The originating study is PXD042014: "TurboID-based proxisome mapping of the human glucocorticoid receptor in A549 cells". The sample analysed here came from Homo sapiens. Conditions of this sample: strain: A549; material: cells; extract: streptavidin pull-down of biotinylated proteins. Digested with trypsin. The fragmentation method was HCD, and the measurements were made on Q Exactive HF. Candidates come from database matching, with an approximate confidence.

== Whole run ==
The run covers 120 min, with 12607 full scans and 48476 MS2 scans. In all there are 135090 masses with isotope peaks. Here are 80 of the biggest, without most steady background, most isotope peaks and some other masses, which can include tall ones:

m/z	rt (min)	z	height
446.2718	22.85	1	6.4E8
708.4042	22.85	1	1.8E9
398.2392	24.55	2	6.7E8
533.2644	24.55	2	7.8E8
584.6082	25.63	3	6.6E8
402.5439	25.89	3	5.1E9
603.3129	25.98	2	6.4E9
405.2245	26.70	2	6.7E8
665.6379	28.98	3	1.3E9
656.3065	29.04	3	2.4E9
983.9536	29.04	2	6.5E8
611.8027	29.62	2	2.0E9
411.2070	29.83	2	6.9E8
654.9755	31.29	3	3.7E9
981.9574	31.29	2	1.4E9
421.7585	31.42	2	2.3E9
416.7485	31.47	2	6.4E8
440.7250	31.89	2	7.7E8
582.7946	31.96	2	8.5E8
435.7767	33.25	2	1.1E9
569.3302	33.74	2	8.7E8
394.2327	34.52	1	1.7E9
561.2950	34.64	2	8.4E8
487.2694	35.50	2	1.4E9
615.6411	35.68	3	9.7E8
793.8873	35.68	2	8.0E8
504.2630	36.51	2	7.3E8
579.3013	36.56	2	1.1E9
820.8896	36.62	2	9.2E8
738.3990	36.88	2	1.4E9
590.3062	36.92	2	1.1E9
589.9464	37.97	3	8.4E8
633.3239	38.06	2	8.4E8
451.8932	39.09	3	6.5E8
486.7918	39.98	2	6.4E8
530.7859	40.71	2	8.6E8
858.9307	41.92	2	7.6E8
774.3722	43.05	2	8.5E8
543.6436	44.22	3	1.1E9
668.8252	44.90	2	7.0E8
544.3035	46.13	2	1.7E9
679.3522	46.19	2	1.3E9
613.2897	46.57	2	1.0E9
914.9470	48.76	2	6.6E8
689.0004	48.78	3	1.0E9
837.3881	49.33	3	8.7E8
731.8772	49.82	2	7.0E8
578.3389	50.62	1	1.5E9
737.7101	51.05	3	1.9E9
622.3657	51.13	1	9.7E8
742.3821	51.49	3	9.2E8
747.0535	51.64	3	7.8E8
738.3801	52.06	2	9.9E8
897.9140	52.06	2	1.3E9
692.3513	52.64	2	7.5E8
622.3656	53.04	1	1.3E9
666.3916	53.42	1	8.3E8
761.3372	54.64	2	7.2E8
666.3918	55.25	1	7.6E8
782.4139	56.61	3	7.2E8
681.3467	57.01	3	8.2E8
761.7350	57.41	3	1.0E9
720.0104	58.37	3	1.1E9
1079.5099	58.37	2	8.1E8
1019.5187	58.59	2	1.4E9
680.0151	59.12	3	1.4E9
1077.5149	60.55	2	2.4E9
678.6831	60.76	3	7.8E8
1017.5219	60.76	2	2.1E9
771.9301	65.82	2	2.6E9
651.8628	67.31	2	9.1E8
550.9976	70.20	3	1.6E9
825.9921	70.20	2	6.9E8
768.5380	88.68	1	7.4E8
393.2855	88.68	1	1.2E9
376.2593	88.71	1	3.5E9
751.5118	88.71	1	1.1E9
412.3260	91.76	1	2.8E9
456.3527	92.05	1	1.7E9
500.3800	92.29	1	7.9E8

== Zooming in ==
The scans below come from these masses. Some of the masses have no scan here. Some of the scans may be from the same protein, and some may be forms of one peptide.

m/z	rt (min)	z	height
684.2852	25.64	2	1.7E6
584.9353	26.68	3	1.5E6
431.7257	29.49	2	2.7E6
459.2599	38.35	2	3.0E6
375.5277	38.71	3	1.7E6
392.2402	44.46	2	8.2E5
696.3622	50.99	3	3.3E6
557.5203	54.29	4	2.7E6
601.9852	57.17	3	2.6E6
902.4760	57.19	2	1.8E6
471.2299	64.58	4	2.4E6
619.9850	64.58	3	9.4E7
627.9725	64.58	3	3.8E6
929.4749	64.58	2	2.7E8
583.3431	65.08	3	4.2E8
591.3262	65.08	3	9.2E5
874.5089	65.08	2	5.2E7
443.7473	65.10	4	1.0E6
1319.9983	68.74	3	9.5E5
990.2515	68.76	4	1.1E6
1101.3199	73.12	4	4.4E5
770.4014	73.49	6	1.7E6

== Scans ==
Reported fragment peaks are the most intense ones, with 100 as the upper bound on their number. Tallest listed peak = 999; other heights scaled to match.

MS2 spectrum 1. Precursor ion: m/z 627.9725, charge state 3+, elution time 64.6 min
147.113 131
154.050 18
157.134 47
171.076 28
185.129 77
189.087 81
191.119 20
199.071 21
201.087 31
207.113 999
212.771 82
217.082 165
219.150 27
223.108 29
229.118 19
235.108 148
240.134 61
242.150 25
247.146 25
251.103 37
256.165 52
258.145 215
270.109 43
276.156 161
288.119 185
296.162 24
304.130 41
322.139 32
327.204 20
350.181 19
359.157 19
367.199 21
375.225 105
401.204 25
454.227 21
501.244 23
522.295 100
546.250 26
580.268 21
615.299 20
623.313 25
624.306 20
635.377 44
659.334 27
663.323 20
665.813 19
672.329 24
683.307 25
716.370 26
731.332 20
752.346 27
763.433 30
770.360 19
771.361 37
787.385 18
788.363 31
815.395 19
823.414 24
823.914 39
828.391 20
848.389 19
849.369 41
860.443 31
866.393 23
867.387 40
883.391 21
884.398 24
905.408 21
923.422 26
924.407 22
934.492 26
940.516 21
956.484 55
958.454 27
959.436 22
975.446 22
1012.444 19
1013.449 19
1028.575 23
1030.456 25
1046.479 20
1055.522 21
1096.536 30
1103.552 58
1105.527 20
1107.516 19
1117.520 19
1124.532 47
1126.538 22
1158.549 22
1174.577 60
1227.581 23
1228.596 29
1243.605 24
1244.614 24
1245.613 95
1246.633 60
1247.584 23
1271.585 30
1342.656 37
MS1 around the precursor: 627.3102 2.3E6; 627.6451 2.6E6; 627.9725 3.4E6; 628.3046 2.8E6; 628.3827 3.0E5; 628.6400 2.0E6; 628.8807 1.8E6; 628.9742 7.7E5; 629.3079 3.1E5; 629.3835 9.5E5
Match: none found

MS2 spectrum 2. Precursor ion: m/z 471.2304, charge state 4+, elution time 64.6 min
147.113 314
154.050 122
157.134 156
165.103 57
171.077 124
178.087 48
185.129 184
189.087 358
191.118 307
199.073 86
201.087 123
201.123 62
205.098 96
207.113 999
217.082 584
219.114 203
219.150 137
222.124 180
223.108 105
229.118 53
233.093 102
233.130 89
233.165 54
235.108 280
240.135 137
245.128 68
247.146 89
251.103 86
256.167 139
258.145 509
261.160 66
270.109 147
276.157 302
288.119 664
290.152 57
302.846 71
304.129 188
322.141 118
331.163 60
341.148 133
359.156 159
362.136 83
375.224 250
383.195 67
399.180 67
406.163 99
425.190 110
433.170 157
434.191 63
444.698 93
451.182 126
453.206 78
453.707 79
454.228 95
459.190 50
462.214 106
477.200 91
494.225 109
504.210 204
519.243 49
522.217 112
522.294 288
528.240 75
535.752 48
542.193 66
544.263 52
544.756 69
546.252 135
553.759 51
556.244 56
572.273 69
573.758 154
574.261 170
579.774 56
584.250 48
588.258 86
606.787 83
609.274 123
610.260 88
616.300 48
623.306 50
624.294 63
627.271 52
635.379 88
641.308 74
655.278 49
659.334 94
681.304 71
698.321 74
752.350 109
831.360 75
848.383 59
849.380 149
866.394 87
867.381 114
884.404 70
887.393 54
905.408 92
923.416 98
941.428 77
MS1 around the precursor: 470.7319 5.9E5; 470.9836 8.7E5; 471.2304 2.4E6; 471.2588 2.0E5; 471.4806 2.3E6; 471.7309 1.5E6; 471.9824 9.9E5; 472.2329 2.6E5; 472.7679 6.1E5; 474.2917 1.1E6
Match: AYSEALAAFGNGALFVEK plus an aluminium ion in place of three protons (+23.958 Da), site not determined
P(correct): 90%
Competing matches: none found
Source protein: Pyruvate carboxylase, mitochondrial (PC, P11498)
Fragment ions:
  147.11 y1+
  207.11 a2+
  235.11 b2+
  256.17 internal-ALA
  270.11 internal-SEA-H2O
  288.12 internal-SEA
  290.15 internal-AAF
  304.13 b3-H2O+
  322.14 b3+
  399.18 y3+
  433.17 b4-H2O+
  451.18 b4+
  494.23 a5+
  504.21 b5-H2O+
  522.22 b5+
  528.24 y4-H2O+
  544.26 y10-H2O++
  544.76 y10-NH3++
  546.25 y4+
  579.77 y11-H2O++
  624.29 y12++
  659.33 y5+
  884.40 y8-NH3+
  941.43 y9-NH3+

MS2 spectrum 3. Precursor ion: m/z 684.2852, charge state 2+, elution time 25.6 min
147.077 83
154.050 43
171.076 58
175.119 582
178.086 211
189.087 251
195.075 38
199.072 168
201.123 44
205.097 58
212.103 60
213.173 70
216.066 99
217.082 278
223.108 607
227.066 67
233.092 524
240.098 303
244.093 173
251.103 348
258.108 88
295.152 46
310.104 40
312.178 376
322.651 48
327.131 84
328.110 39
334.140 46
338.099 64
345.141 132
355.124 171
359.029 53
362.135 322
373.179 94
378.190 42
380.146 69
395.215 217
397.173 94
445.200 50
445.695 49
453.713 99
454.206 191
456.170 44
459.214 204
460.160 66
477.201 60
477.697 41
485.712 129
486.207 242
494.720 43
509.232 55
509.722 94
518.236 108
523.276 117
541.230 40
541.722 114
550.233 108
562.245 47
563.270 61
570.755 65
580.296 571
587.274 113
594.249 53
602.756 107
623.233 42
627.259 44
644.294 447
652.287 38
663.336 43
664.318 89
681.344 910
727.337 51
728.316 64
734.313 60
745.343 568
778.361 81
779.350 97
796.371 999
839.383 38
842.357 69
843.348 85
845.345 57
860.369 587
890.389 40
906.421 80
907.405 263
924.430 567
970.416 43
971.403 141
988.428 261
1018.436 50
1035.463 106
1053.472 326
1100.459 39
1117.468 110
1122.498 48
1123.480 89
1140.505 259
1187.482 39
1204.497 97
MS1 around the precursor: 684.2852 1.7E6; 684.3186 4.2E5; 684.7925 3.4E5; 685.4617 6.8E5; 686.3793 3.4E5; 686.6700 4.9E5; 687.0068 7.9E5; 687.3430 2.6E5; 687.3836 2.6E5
Match: YSEQDTGQM(ox)HR
P(correct): 99%
Competing matches: none found
Source protein: Pyruvate carboxylase, mitochondrial (PC, P11498)
Fragment ions:
  175.12 y1+
  189.09 internal-SE-CO
  199.07 internal-SE-H2O
  217.08 internal-SE
  223.11 a2+
  233.09 b2-H2O+
  240.10 internal-EQ-H2O
  244.09 internal-QD
  251.10 b2+
  258.11 internal-EQ
  295.15 y2-NH3+
  312.18 y2+
  322.65 y5++
  327.13 internal-SEQ-H2O
  345.14 internal-SEQ
  362.14 b3-H2O+
  373.18 y6++
  380.15 b3+
  395.22 y3-CH4SO+
  459.21 y3+
  485.71 y8-H2O++
  486.21 y8-NH3++
  494.72 y8++
  523.28 y4-CH4SO+
  550.23 y9-H2O++
  570.76 y10-CH4SO++
  580.30 y5-CH4SO+
  587.27 y4+
  602.76 y10++
  623.23 b5+
  644.29 y5+
  652.29 precursor-CH4SO++
  681.34 y6-CH4SO+
  727.34 y6-H2O+
  728.32 y6-NH3+
  745.34 y6+
  796.37 y7-CH4SO+
  842.36 y7-H2O+
  843.35 y7-NH3+
  860.37 y7+
  924.43 y8-CH4SO+
  970.42 y8-H2O+
  971.40 y8-NH3+
  988.43 y8+
  1053.47 y9-CH4SO+
  1117.47 y9+
  1140.51 y10-CH4SO+
  1187.48 y10-NH3+
  1204.50 y10+

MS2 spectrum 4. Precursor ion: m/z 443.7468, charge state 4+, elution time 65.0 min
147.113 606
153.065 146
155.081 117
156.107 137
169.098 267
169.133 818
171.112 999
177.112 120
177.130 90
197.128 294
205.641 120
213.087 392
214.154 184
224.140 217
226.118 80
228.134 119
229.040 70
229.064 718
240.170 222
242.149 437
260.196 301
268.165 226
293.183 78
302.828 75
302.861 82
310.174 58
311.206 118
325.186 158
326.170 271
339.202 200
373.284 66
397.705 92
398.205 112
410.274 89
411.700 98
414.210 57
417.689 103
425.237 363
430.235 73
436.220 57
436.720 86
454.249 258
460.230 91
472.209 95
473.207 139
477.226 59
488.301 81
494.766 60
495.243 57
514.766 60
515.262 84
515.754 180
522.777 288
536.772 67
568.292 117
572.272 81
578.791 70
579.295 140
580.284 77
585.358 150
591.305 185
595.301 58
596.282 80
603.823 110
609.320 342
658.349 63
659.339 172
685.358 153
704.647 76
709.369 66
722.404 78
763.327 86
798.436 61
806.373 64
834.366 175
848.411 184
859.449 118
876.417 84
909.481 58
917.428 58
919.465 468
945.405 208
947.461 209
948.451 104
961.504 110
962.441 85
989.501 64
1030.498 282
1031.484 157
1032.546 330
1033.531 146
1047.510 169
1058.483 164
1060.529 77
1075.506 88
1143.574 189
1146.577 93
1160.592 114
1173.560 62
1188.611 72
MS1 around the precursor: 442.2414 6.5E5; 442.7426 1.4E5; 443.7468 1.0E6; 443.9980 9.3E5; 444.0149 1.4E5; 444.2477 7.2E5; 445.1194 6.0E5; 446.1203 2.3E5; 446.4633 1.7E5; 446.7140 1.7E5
Match: none found

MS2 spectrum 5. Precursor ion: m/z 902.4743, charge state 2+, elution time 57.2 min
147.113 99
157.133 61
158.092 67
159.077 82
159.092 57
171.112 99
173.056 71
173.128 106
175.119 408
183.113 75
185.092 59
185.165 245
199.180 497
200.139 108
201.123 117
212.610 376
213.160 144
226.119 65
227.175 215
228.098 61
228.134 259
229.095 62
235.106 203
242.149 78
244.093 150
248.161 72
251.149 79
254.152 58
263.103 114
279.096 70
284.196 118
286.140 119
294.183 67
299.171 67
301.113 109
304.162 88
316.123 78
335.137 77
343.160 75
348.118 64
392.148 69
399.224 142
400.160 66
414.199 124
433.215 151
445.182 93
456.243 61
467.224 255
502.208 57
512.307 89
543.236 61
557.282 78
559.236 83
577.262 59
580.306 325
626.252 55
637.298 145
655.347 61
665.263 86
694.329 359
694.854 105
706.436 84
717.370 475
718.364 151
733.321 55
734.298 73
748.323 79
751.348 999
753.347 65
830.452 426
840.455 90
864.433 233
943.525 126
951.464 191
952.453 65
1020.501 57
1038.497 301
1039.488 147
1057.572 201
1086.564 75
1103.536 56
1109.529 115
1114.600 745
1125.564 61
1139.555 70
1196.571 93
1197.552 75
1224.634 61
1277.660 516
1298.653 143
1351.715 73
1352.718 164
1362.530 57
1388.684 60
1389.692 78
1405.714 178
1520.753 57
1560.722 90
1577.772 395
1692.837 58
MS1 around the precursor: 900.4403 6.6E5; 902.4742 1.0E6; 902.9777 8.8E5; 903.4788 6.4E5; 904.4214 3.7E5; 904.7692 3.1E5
Match: ILGDQYGNILHLYER
P(correct): 99%
Competing matches: none found
Source protein: Pyruvate carboxylase, mitochondrial (PC, P11498)
Fragment ions:
  158.09 y1-NH3+
  175.12 y1+
  199.18 a2+
  227.18 b2+
  284.20 b3+
  286.14 internal-LGD
  301.11 internal-GDQ
  304.16 y2+
  335.14 internal-YGN
  399.22 b4+
  414.20 internal-LGDQ
  467.22 y3+
  580.31 y4+
  694.85 y11-NH3++
  717.37 y5+
  830.45 y6+
  943.53 y7+
  1057.57 y8+
  1114.60 y9+
  1224.63 b11+
  1277.66 y10+
  1388.68 y11-NH3+
  1389.69 y11-NH3+ isotope
  1405.71 y11+
  1520.75 y12+
  1577.77 y13+

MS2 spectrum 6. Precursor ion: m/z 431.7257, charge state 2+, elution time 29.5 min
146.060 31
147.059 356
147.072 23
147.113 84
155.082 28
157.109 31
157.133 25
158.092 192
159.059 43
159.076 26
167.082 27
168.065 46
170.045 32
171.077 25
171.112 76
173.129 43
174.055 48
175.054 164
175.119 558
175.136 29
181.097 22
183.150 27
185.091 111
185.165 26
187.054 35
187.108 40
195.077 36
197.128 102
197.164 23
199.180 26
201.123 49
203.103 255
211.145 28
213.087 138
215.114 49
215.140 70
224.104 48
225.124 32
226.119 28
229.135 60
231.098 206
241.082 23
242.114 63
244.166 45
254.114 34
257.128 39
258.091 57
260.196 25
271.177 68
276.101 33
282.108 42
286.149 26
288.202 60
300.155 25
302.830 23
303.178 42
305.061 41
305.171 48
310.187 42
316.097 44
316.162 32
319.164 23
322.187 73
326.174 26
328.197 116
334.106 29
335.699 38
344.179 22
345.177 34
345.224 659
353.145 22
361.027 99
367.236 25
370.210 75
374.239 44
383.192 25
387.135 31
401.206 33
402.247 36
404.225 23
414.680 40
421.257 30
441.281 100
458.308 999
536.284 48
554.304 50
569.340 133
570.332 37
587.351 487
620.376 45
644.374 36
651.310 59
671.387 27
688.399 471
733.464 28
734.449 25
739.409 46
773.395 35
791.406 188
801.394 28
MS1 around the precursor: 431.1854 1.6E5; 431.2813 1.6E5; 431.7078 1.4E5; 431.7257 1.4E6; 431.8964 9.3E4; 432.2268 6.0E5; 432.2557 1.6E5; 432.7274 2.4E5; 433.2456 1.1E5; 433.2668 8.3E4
Match: ACTELGIR
P(correct): 99%
Competing matches: none found
Source protein: Pyruvate carboxylase, mitochondrial (PC, P11498)
Fragment ions:
  147.06 a2+
  157.11 y1-H2O+
  158.09 y1-NH3+
  171.11 internal-LG
  175.05 b2+
  175.12 y1+
  203.10 internal-TE-CO
  213.09 internal-TE-H2O
  231.10 internal-TE
  258.09 b3-H2O+
  271.18 y2-NH3+
  276.10 b3+
  288.20 y2+
  300.16 internal-ELG
  316.10 internal-CTE-H2O
  328.20 y3-NH3+
  334.11 internal-CTE
  335.70 y6-H2O++
  344.18 internal-TEL
  345.22 y3+
  387.14 b4-H2O+
  401.21 internal-TELG
  441.28 y4-NH3+
  458.31 y4+
  569.34 y5-H2O+
  587.35 y5+
  688.40 y6+
  773.40 y7-H2O+
  791.41 y7+

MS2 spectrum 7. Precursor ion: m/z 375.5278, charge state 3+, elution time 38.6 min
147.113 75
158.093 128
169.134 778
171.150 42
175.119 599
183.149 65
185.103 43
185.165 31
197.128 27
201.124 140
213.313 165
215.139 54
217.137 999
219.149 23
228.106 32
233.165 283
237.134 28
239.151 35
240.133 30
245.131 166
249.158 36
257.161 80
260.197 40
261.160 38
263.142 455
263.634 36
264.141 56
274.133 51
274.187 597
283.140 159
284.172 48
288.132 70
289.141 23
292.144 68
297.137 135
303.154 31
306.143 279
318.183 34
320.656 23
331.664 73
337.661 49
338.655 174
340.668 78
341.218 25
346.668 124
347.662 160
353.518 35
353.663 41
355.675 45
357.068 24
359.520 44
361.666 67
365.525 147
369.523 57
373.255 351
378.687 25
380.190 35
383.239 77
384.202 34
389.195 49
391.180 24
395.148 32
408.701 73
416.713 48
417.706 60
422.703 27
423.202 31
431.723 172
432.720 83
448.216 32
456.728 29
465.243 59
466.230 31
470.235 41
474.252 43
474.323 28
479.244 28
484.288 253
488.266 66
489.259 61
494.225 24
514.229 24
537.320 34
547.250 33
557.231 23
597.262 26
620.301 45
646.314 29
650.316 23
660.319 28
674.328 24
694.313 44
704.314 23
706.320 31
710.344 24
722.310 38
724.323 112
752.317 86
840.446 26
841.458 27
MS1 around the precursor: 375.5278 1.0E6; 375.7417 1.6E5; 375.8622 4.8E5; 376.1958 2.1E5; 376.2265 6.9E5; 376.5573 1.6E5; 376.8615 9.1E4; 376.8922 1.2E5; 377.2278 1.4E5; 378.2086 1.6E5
Match: FIGPSPEVVR, carrying an aluminium ion in place of three protons (+23.958 Da) at an undetermined site
P(correct): 90%
Competing matches: none found
Source protein: Pyruvate carboxylase, mitochondrial (PC, P11498)
Fragment ions:
  158.09 y1-NH3+
  175.12 y1+
  233.17 a2+
  257.16 y2-NH3+
  261.16 b2+
  263.63 y4++
  274.19 y2+
  303.15 y5-H2O++
  318.18 b3+
  346.67 y6-H2O++
  355.68 y6++
  369.52 precursor-H2O+++
  373.26 y3+
  432.72 y8++
  489.26 y9++
  710.34 y6+
  724.32 a7+
  752.32 b7+

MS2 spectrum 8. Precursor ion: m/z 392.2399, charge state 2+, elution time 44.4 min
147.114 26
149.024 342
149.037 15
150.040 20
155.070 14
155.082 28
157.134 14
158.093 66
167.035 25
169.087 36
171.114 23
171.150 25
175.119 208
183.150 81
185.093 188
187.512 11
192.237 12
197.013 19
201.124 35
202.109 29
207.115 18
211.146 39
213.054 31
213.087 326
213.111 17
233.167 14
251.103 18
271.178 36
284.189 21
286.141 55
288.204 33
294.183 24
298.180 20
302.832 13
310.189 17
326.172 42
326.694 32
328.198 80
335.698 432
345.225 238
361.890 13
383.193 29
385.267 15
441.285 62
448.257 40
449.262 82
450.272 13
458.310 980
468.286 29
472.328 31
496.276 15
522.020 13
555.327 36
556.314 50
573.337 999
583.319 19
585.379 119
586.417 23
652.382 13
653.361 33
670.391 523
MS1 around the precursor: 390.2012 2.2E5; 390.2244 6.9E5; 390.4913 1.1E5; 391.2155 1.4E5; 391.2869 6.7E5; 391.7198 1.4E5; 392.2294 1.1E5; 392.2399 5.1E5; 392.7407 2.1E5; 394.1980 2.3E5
Match: LPDLGLR
P(correct): 99%
Competing matches: none found
Source protein: Pyruvate carboxylase, mitochondrial (PC, P11498)
Fragment ions:
  158.09 y1-NH3+
  171.11 internal-LG
  175.12 y1+
  183.15 a2+
  185.09 internal-PD-CO
  211.15 b2+
  213.09 internal-PD
  271.18 y2-NH3+
  286.14 internal-DLG
  288.20 y2+
  298.18 a3+
  326.17 b3+
  326.69 y6-H2O++
  328.20 y3-NH3+
  335.70 y6++
  345.23 y3+
  383.19 internal-PDLG
  441.29 y4-NH3+
  458.31 y4+
  468.29 a5+
  496.28 b5+
  555.33 y5-H2O+
  556.31 y5-NH3+
  573.34 y5+
  652.38 y6-H2O+
  653.36 y6-NH3+
  670.39 y6+

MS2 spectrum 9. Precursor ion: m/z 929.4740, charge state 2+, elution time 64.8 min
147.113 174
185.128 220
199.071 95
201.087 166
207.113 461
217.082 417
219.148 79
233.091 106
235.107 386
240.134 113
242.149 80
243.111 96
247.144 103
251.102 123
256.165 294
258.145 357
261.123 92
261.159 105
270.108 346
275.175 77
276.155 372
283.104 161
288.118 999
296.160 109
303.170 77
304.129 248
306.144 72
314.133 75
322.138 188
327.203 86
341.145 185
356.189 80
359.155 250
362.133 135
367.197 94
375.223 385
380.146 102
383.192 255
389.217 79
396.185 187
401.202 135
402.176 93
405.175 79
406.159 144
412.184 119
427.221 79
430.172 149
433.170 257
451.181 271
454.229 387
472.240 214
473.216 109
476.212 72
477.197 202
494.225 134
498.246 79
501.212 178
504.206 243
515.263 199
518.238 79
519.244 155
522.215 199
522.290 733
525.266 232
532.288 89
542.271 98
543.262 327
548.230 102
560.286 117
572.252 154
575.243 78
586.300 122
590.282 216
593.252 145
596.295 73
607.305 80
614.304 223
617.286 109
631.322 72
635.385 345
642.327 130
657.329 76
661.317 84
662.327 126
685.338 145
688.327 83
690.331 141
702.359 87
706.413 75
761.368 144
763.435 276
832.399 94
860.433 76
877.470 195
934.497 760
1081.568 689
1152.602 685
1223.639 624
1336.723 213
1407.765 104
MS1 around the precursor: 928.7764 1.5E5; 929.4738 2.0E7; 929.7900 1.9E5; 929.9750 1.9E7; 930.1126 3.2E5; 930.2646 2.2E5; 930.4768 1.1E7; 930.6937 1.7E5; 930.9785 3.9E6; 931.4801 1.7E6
Relative to scan 2, the neutral mass is about 23.96 Da lighter. Shared peaks include scan 2's b2+, b3+, b4+, b5+ and y1+. Shifted by that mass: that scan's y3+ to 375.22, y4+ to 522.29.
Match: AYSEALAAFGNGALFVEK
P(correct): 99%
Competing matches: none found
Source protein: Pyruvate carboxylase, mitochondrial (PC, P11498)
Fragment ions:
  147.11 y1+
  185.13 internal-AL
  199.07 internal-SE-H2O
  201.09 internal-EA
  207.11 a2+
  217.08 internal-SE
  219.15 internal-FV-CO
  233.09 internal-YS-H2O
  235.11 b2+
  242.15 internal-GAL
  243.11 internal-NGA
  247.14 internal-FV
  251.10 internal-YS
  256.17 internal-ALA
  258.15 y2-H2O+
  261.16 internal-LF
  270.11 internal-SEA-H2O
  276.16 y2+
  288.12 internal-SEA
  304.13 b3-H2O+
  322.14 b3+
  327.20 internal-ALAA
  356.19 internal-NGAL
  362.13 internal-YSE-H2O
  375.22 y3+
  380.15 internal-YSE
  389.22 internal-GALF
  401.20 internal-SEAL
  433.17 b4-H2O+
  451.18 b4+
  494.23 a5+
  504.21 b5-H2O+
  522.22 b5+
  522.29 y4+
  532.29 y10-H2O++
  617.29 b6-H2O+
  688.33 b7-H2O+
  706.41 y6+
  763.44 y7+
  877.47 y8+
  934.50 y9+
  1081.57 y10+
  1152.60 y11+
  1223.64 y12+
  1336.72 y13+
  1407.77 y14+

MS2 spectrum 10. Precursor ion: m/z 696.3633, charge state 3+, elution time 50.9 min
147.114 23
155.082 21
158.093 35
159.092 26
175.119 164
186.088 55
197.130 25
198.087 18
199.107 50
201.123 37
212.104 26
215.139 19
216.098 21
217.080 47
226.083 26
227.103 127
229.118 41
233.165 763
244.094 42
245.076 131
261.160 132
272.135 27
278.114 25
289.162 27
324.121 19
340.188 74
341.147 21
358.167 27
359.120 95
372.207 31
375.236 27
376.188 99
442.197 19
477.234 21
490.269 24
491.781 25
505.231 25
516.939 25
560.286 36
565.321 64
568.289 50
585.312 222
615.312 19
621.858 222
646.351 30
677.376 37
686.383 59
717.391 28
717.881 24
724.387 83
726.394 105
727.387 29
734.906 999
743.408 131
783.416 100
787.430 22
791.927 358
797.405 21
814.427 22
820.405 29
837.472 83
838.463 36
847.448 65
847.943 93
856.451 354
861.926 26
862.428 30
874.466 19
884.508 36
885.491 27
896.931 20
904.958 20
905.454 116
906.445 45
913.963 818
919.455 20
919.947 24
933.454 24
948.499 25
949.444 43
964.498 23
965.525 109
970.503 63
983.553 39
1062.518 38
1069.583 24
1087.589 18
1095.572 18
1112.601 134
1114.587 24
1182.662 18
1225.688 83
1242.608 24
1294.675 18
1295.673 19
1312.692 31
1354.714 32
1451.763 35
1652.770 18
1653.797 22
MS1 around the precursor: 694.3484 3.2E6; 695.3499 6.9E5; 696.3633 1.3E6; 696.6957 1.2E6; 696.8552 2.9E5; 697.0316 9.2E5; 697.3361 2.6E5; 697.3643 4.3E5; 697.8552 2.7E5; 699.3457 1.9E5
Match: FIDENPELFQLRPAQNR
P(correct): 99%
Competing matches: none found
Source protein: Pyruvate carboxylase, mitochondrial (PC, P11498)
Fragment ions:
  158.09 y1-NH3+
  175.12 y1+
  199.11 internal-PE-CO
  201.12 internal-ID-CO
  212.10 internal-NP
  216.10 internal-EN-CO
  226.08 internal-EN-H2O
  227.10 internal-PE
  229.12 internal-ID
  233.17 a2+
  244.09 internal-EN
  245.08 internal-DE
  261.16 b2+
  272.14 y2-NH3+
  289.16 y2+
  340.19 internal-PEL
  341.15 internal-ENP
  359.12 internal-DEN
  376.19 b3+
  477.23 a4+
  491.78 y8++
  505.23 b4+
  565.32 y9++
  568.29 y5-NH3+
  585.31 y5+
  615.31 internal-PELFQ
  621.86 y10++
  677.38 y11-H2O++
  686.38 y11++
  724.39 y6-NH3+
  726.39 y12-NH3++
  734.91 y12++
  783.42 y13-NH3++
  791.93 y13++
  837.47 y7-NH3+
  847.45 y14-H2O++
  847.94 y14-NH3++
  856.45 y14++
  904.96 y15-H2O++
  905.45 y15-NH3++
  913.96 y15++
  965.53 y8-NH3+
  970.50 y16++
  1112.60 y9-NH3+
  1225.69 y10-NH3+
  1354.71 y11-NH3+

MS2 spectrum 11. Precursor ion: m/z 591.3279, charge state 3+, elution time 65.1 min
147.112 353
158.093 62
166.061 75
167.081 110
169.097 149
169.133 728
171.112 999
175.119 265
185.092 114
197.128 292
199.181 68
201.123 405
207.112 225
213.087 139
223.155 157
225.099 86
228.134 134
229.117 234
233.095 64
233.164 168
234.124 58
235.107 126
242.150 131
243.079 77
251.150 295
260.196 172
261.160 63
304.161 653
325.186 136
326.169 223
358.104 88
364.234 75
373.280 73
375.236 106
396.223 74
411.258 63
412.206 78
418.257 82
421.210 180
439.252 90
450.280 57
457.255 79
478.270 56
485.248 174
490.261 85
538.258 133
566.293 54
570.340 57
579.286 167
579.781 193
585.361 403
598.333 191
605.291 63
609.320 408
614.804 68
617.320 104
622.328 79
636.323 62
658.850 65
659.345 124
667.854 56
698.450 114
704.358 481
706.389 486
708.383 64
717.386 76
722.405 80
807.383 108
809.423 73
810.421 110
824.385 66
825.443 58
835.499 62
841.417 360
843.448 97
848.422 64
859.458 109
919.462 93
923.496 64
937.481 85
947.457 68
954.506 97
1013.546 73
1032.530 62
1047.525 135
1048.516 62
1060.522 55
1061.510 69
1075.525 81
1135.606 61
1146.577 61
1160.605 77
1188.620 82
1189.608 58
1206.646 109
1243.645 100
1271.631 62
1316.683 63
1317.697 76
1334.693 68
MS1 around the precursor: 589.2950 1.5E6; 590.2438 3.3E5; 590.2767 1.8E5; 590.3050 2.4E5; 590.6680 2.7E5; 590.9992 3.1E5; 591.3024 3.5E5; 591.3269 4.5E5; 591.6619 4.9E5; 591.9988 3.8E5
Match: none found

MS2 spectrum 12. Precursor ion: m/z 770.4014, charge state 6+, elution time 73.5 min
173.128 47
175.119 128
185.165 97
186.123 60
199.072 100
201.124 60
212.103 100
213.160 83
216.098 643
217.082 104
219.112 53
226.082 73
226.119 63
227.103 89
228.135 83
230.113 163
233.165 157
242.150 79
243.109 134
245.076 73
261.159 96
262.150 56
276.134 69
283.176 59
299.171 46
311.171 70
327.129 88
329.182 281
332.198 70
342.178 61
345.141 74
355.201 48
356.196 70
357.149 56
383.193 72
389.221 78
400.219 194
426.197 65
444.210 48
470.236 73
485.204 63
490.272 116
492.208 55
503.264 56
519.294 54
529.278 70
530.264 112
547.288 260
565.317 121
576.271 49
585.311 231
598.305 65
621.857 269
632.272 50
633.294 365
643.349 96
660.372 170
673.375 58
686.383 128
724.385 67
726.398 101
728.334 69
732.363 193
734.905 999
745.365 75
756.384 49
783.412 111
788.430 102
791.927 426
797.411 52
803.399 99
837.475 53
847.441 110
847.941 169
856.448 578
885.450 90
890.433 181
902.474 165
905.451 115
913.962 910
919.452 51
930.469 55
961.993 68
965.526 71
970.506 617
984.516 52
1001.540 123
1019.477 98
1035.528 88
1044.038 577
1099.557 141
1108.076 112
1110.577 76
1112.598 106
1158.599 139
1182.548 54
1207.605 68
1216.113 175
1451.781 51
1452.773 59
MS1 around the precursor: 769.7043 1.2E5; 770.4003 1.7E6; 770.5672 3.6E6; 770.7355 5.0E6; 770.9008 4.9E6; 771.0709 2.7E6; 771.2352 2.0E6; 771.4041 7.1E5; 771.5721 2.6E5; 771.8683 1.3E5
Compared with scan 10, the neutral mass is about 2530.30 Da heavier. Recurring here: that scan's y9++, y10++, y11++, y12++, y13++, y14++, y15++ and y16++.
Match: TNIAFLQNVLNNQQFLAGTVDTQFIDENPELFQLRPAQNR
P(correct): 99%
Competing matches: none found
Source protein: Pyruvate carboxylase, mitochondrial (PC, P11498)
Fragment ions:
  173.13 internal-TV-CO
  175.12 y1+
  185.17 internal-VL-CO
  199.07 b2-NH3+
  201.12 internal-TV
  212.10 internal-NP
  213.16 internal-VL
  216.10 b2+
  217.08 internal-DT
  219.11 internal-AF
  227.10 internal-PE
  228.14 internal-NI
  230.11 internal-TQ
  233.17 internal-FL-CO
  242.15 internal-LQ
  243.11 internal-QN
  245.08 internal-DE
  261.16 internal-FL
  276.13 internal-QF
  299.17 internal-NIA
  311.17 b3-H2O+
  327.13 internal-DTQ-H2O
  329.18 b3+
  332.20 internal-IAF
  342.18 internal-QNV
  345.14 internal-DTQ
  356.20 internal-LQN
  383.19 b4-NH3+
  389.22 internal-FLQ
  400.22 b4+
  444.21 internal-VDTQ
  470.24 internal-LNNQ
  490.27 y12+++
  492.21 internal-DTQF
  503.26 internal-FLQN
  519.29 a5+
  529.28 b5-H2O+
  530.26 b5-NH3+
  547.29 b5+
  565.32 y9++
  585.31 y5+
  621.86 y10++
  643.35 b6-NH3+
  660.37 b6+
  686.38 y11++
  724.39 y6-NH3+
  726.40 y12-NH3++
  734.91 y12++
  783.41 y13-NH3++
  788.43 b7+
  791.93 y13++
  837.48 y7-NH3+
  847.44 y14-H2O++
  847.94 y14-NH3++
  856.45 y14++
  885.45 b8-NH3+
  902.47 b8+
  905.45 y15-NH3++
  913.96 y15++
  961.99 y16-NH3++
  965.53 y8-NH3+
  970.51 y16++
  984.52 b9-NH3+
  1001.54 b9+
  1035.53 y17-NH3++
  1044.04 y17++
  1099.56 y18-NH3++
  1108.08 y18++
  1112.60 y9-NH3+
  1158.60 y19++
  1216.11 y20++
  1451.78 y12-NH3+
  1452.77 b13-H2O+

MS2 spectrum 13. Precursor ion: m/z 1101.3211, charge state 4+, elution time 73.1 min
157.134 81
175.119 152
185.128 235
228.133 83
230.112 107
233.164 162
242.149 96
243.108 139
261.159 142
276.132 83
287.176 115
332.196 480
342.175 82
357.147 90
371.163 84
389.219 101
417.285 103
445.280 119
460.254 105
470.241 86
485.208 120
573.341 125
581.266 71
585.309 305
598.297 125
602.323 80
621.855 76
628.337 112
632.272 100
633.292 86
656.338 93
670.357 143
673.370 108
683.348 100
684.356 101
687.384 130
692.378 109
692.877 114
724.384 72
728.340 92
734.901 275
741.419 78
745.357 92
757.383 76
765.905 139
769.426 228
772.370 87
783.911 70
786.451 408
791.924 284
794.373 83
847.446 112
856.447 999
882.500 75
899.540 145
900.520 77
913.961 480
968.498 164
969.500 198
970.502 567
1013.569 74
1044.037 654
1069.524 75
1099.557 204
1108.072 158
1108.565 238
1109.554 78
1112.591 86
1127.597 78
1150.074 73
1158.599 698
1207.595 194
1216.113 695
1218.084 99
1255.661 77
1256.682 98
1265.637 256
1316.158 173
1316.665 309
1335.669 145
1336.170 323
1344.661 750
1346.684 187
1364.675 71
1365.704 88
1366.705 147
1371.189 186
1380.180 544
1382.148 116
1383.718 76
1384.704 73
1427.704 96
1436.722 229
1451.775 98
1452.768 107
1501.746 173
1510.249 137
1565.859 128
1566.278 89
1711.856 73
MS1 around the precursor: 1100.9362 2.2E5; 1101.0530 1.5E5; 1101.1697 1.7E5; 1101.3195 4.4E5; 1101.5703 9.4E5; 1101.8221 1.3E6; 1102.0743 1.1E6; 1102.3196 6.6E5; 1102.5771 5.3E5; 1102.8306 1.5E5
Relative to scan 12, this peptide measures about 215.11 Da lighter. Recurring here: that scan's y13++, y14++, y15++, y16++, y17++, y18++, y19++ and y20++.
Match: IAFLQNVLNNQQFLAGTVDTQFIDENPELFQLRPAQNR
P(correct): 99%
Competing matches: none found
Source protein: Pyruvate carboxylase, mitochondrial (PC, P11498)
Fragment ions:
  157.13 a2+
  175.12 y1+
  185.13 b2+
  228.13 internal-LN
  230.11 internal-TQ
  233.16 internal-FL-CO
  242.15 internal-LQ
  243.11 internal-QN
  261.16 internal-FL
  276.13 internal-QF
  332.20 b3+
  342.18 internal-QNV
  389.22 internal-FLQ
  417.29 a4+
  445.28 b4+
  460.25 internal-AFLQ
  485.21 internal-NNQQ
  573.34 b5+
  585.31 y5+
  621.86 y10++
  670.36 b6-NH3+
  687.38 b6+
  724.38 y6-NH3+
  734.90 y12++
  741.42 y6+
  769.43 b7-NH3+
  786.45 b7+
  791.92 y13++
  847.45 y14-H2O++
  856.45 y14++
  882.50 b8-NH3+
  899.54 b8+
  913.96 y15++
  970.50 y16++
  1013.57 b9+
  1044.04 y17++
  1099.56 y18-NH3++
  1108.07 y18++
  1108.57 y18++ isotope
  1112.59 y9-NH3+
  1150.07 y19-NH3++
  1158.60 y19++
  1207.60 y20-NH3++
  1216.11 y20++
  1255.66 b11+
  1265.64 y21++
  1316.16 y22++
  1316.67 y22++ isotope
  1335.67 y23-H2O++
  1336.17 y23-NH3++
  1344.66 y23++
  1365.70 b12-H2O+
  1366.71 b12-NH3+
  1371.19 y24-H2O++
  1380.18 y24++
  1383.72 b12+
  1427.70 y25-H2O++
  1436.72 y25++
  1451.78 y12-NH3+
  1452.77 y12-NH3+ isotope
  1501.75 y26-NH3++
  1510.25 y26++
  1711.86 y14+

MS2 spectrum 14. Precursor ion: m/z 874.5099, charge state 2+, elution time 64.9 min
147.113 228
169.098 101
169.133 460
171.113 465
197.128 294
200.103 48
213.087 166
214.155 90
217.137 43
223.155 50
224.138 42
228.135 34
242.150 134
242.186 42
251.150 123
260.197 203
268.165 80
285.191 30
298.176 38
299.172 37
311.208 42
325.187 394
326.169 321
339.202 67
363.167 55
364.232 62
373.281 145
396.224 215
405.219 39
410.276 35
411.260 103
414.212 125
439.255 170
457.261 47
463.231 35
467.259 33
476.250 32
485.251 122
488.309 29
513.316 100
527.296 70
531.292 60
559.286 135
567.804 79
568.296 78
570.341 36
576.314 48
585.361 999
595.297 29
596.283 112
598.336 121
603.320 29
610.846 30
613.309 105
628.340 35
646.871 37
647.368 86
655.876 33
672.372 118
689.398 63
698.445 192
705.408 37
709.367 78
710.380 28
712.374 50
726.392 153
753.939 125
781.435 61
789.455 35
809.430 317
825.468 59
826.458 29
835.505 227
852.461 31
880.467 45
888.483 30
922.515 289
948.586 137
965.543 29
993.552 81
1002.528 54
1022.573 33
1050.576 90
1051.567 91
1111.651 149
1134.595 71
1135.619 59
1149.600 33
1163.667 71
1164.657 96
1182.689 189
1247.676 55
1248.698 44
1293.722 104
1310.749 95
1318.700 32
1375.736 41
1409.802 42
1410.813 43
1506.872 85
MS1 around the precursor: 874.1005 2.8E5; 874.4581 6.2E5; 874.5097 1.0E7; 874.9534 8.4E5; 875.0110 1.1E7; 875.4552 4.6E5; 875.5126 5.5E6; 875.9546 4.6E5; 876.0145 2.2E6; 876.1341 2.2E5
Match: GLAPVQAYLHIPDIIK
P(correct): 99%
Competing matches: none found
Source protein: Pyruvate carboxylase, mitochondrial (PC, P11498)
Fragment ions:
  147.11 y1+
  171.11 b2+
  214.16 a3+
  224.14 b3-H2O+
  242.15 b3+
  242.19 y2-H2O+
  260.20 y2+
  268.17 internal-APV
  299.17 internal-VQA
  311.21 a4+
  325.19 internal-PVQ
  326.17 internal-IPD
  339.20 b4+
  363.17 internal-QAY
  364.23 internal-LHI
  373.28 y3+
  396.22 internal-APVQ
  414.21 internal-YLH
  439.26 internal-IPDI
  463.23 internal-HIPD
  476.25 internal-QAYL
  485.25 internal-AYLH
  488.31 y4+
  527.30 internal-YLHI
  559.29 internal-PVQAY
  585.36 y5+
  646.87 y11-H2O++
  647.37 y11-NH3++
  655.88 y11++
  672.37 internal-PVQAYL
  698.45 y6+
  705.41 y12++
  753.94 y13++
  789.46 y14++
  835.51 y7+
  948.59 y8+
  1022.57 a10+
  1050.58 b10+
  1111.65 y9+
  1163.67 b11+
  1182.69 y10+
  1293.72 y11-NH3+
  1310.75 y11+
  1375.74 b13+
  1506.87 y13+

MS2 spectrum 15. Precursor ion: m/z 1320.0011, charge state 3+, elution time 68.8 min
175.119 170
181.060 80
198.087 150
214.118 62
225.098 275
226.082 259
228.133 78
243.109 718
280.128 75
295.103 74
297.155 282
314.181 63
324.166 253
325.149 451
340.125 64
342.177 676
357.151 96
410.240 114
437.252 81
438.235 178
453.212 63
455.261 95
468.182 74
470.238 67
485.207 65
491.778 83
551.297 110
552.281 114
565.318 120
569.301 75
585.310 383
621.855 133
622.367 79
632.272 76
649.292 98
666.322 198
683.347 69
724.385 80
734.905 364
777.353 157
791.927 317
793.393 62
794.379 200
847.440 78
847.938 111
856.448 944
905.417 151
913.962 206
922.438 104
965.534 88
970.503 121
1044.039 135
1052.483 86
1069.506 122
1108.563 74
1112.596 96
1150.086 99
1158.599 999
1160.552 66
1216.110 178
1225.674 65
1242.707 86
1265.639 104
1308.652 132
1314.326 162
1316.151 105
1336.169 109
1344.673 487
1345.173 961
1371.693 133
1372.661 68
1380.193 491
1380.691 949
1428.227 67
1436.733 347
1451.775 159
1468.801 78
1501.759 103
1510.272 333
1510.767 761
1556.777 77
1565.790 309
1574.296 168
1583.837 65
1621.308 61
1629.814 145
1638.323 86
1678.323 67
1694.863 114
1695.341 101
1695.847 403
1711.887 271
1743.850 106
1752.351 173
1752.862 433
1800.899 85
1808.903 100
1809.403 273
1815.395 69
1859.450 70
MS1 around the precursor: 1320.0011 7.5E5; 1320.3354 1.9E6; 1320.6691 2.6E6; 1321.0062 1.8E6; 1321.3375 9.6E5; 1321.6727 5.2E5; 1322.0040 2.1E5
Against scan 13, the neutral mass is about 444.27 Da lighter. Recurring here: scan 13's y19++, y20++, y21++, y22++, y23++, y24++, y25++ and y26++. Shifted by that mass: scan 13's b6+ to 243.11 (b2+ here), b7+ to 342.18 (b3+ here), b8+ to 455.26 (b4+ here), b9+ to 569.30 (b5+ here).
Match: QNVLNNQQFLAGTVDTQFIDENPELFQLRPAQNR
P(correct): 99%
Competing matches: none found
Source protein: Pyruvate carboxylase, mitochondrial (PC, P11498)
Fragment ions:
  175.12 y1+
  214.12 internal-NV
  225.10 b2-H2O+
  226.08 b2-NH3+
  228.13 internal-LN
  243.11 b2+
  297.16 internal-PAQ
  314.18 a3+
  324.17 b3-H2O+
  325.15 b3-NH3+
  342.18 b3+
  357.15 internal-NNQ
  437.25 b4-H2O+
  438.24 b4-NH3+
  455.26 b4+
  470.24 internal-LNNQ
  485.21 internal-NNQQ
  491.78 y8++
  551.30 b5-H2O+
  552.28 b5-NH3+
  565.32 y9++
  569.30 b5+
  585.31 y5+
  621.86 y10++
  666.32 b6-NH3+
  683.35 b6+
  724.39 y6-NH3+
  734.91 y12++
  791.93 y13++
  793.39 b7-H2O+
  794.38 b7-NH3+
  847.44 y14-H2O++
  847.94 y14-NH3++
  856.45 y14++
  913.96 y15++
  922.44 b8-NH3+
  965.53 y8-NH3+
  970.50 y16++
  1044.04 y17++
  1069.51 b9-NH3+
  1112.60 y9-NH3+
  1150.09 y19-NH3++
  1158.60 y19++
  1216.11 y20++
  1225.67 y10-NH3+
  1242.71 y10+
  1265.64 y21++
  1314.33 precursor-NH3+++
  1316.15 y22++
  1336.17 y23-NH3++
  1344.67 y23++
  1345.17 y23++ isotope
  1380.19 y24++
  1380.69 y24++ isotope
  1428.23 y25-NH3++
  1436.73 y25++
  1451.78 y12-NH3+
  1468.80 y12+
  1501.76 y26-NH3++
  1510.27 y26++
  1510.77 b14-NH3+
  1574.30 y27++
  1629.81 y28-NH3++
  1638.32 y28++
  1694.86 y14-NH3+
  1695.34 y29++
  1711.89 y14+
  1808.90 y31++
  1809.40 y31++ isotope

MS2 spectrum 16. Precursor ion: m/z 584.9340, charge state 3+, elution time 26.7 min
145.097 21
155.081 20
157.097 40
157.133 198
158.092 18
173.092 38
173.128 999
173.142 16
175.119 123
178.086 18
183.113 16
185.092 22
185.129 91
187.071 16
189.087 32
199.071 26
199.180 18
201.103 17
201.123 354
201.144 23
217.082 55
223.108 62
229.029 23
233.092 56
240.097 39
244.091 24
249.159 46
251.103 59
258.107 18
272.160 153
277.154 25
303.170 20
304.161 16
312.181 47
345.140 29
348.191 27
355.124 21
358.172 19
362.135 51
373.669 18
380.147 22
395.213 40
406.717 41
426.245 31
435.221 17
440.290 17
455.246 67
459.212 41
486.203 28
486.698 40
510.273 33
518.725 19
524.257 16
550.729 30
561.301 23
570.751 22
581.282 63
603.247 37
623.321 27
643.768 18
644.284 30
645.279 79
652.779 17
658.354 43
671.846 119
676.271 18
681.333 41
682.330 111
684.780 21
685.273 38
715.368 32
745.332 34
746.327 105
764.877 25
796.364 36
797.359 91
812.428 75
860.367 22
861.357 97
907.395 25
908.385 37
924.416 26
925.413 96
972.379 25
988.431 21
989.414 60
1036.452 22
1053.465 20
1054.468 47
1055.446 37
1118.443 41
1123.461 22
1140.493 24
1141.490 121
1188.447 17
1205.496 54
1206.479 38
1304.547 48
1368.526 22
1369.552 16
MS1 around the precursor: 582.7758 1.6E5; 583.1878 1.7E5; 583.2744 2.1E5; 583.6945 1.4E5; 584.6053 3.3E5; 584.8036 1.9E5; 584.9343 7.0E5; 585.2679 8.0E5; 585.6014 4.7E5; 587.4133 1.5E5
Compared with scan 3, this peptide measures about 385.22 Da heavier. The peaks in common include scan 3's y1+, y2+ and y3+.
Match: TVAIYSEQDTGQ(deam)M(ox)HR
P(correct): 98%
Competing matches: none found
Source protein: Pyruvate carboxylase, mitochondrial (PC, P11498)
Fragment ions:
  157.13 internal-AI-CO
  158.09 y1-NH3+
  173.13 a2+
  175.12 y1+
  183.11 b2-H2O+
  185.13 internal-AI
  187.07 internal-GQ(deam)
  189.09 internal-SE-CO
  199.07 internal-SE-H2O
  201.12 b2+
  217.08 internal-SE
  223.11 internal-YS-CO
  233.09 internal-YS-H2O
  240.10 internal-EQ-H2O
  244.09 internal-QD
  249.16 internal-IY-CO
  251.10 internal-YS
  258.11 internal-EQ
  272.16 b3+
  277.15 internal-IY
  312.18 y2+
  345.14 internal-SEQ
  348.19 internal-AIY
  362.14 internal-YSE-H2O
  373.67 y6++
  380.15 internal-YSE
  395.21 y3-CH4SO+
  459.21 y3+
  486.20 y8-H2O++
  486.70 y8-NH3++
  524.26 y4-CH4SO+
  550.73 y9-H2O++
  581.28 y5-CH4SO+
  603.25 y10++
  645.28 y5+
  652.78 y11-CH4SO++
  676.27 y11-NH3++
  682.33 y6-CH4SO+
  684.78 y11++
  746.33 y6+
  797.36 y7-CH4SO+
  861.36 y7+
  925.41 y8-CH4SO+
  972.38 y8-NH3+
  989.41 y8+
  1118.44 y9+
  1141.49 y10-CH4SO+
  1188.45 y10-NH3+
  1205.50 y10+
  1304.55 y11-CH4SO+
  1368.53 y11+

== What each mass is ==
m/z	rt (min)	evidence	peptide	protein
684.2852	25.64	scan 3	YSEQDTGQM(ox)HR	PC
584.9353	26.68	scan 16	TVAIYSEQDTGQ(deam)M(ox)HR	PC
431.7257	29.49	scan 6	ACTELGIR	PC
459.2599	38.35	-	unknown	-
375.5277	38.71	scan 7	FIGPSPEVVR + an aluminium ion in place of three protons (+23.958 Da) (site open)	PC
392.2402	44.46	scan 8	LPDLGLR	PC
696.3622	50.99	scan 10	FIDENPELFQLRPAQNR	PC
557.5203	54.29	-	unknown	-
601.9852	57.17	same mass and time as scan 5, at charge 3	ILGDQYGNILHLYER	PC
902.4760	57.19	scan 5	ILGDQYGNILHLYER	PC
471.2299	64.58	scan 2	AYSEALAAFGNGALFVEK with an aluminium ion in place of three protons (+23.958 Da) (unlocalised)	PC
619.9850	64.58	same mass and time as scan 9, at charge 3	AYSEALAAFGNGALFVEK	PC
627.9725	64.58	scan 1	unknown	-
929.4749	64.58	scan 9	AYSEALAAFGNGALFVEK	PC
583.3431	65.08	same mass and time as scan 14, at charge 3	GLAPVQAYLHIPDIIK	PC
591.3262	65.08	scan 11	unknown	-
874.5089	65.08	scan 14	GLAPVQAYLHIPDIIK	PC
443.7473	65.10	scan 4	unknown	-
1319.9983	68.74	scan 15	QNVLNNQQFLAGTVDTQFIDENPELFQLRPAQNR	PC
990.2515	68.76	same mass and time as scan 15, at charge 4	QNVLNNQQFLAGTVDTQFIDENPELFQLRPAQNR	PC
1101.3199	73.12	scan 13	IAFLQNVLNNQQFLAGTVDTQFIDENPELFQLRPAQNR	PC
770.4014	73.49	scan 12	TNIAFLQNVLNNQQFLAGTVDTQFIDENPELFQLRPAQNR	PC

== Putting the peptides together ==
- Scans 2, 3, 5, 6, 7, 8, 9, 10, 12, 13, 14, 15 and 16: 12 peptides of Pyruvate carboxylase, mitochondrial (PC, P11498). These scans cover residues 55-77, 89-104, 138-147, 220-237, 249-263, 357-363 and 457-496 of its 1178 residues.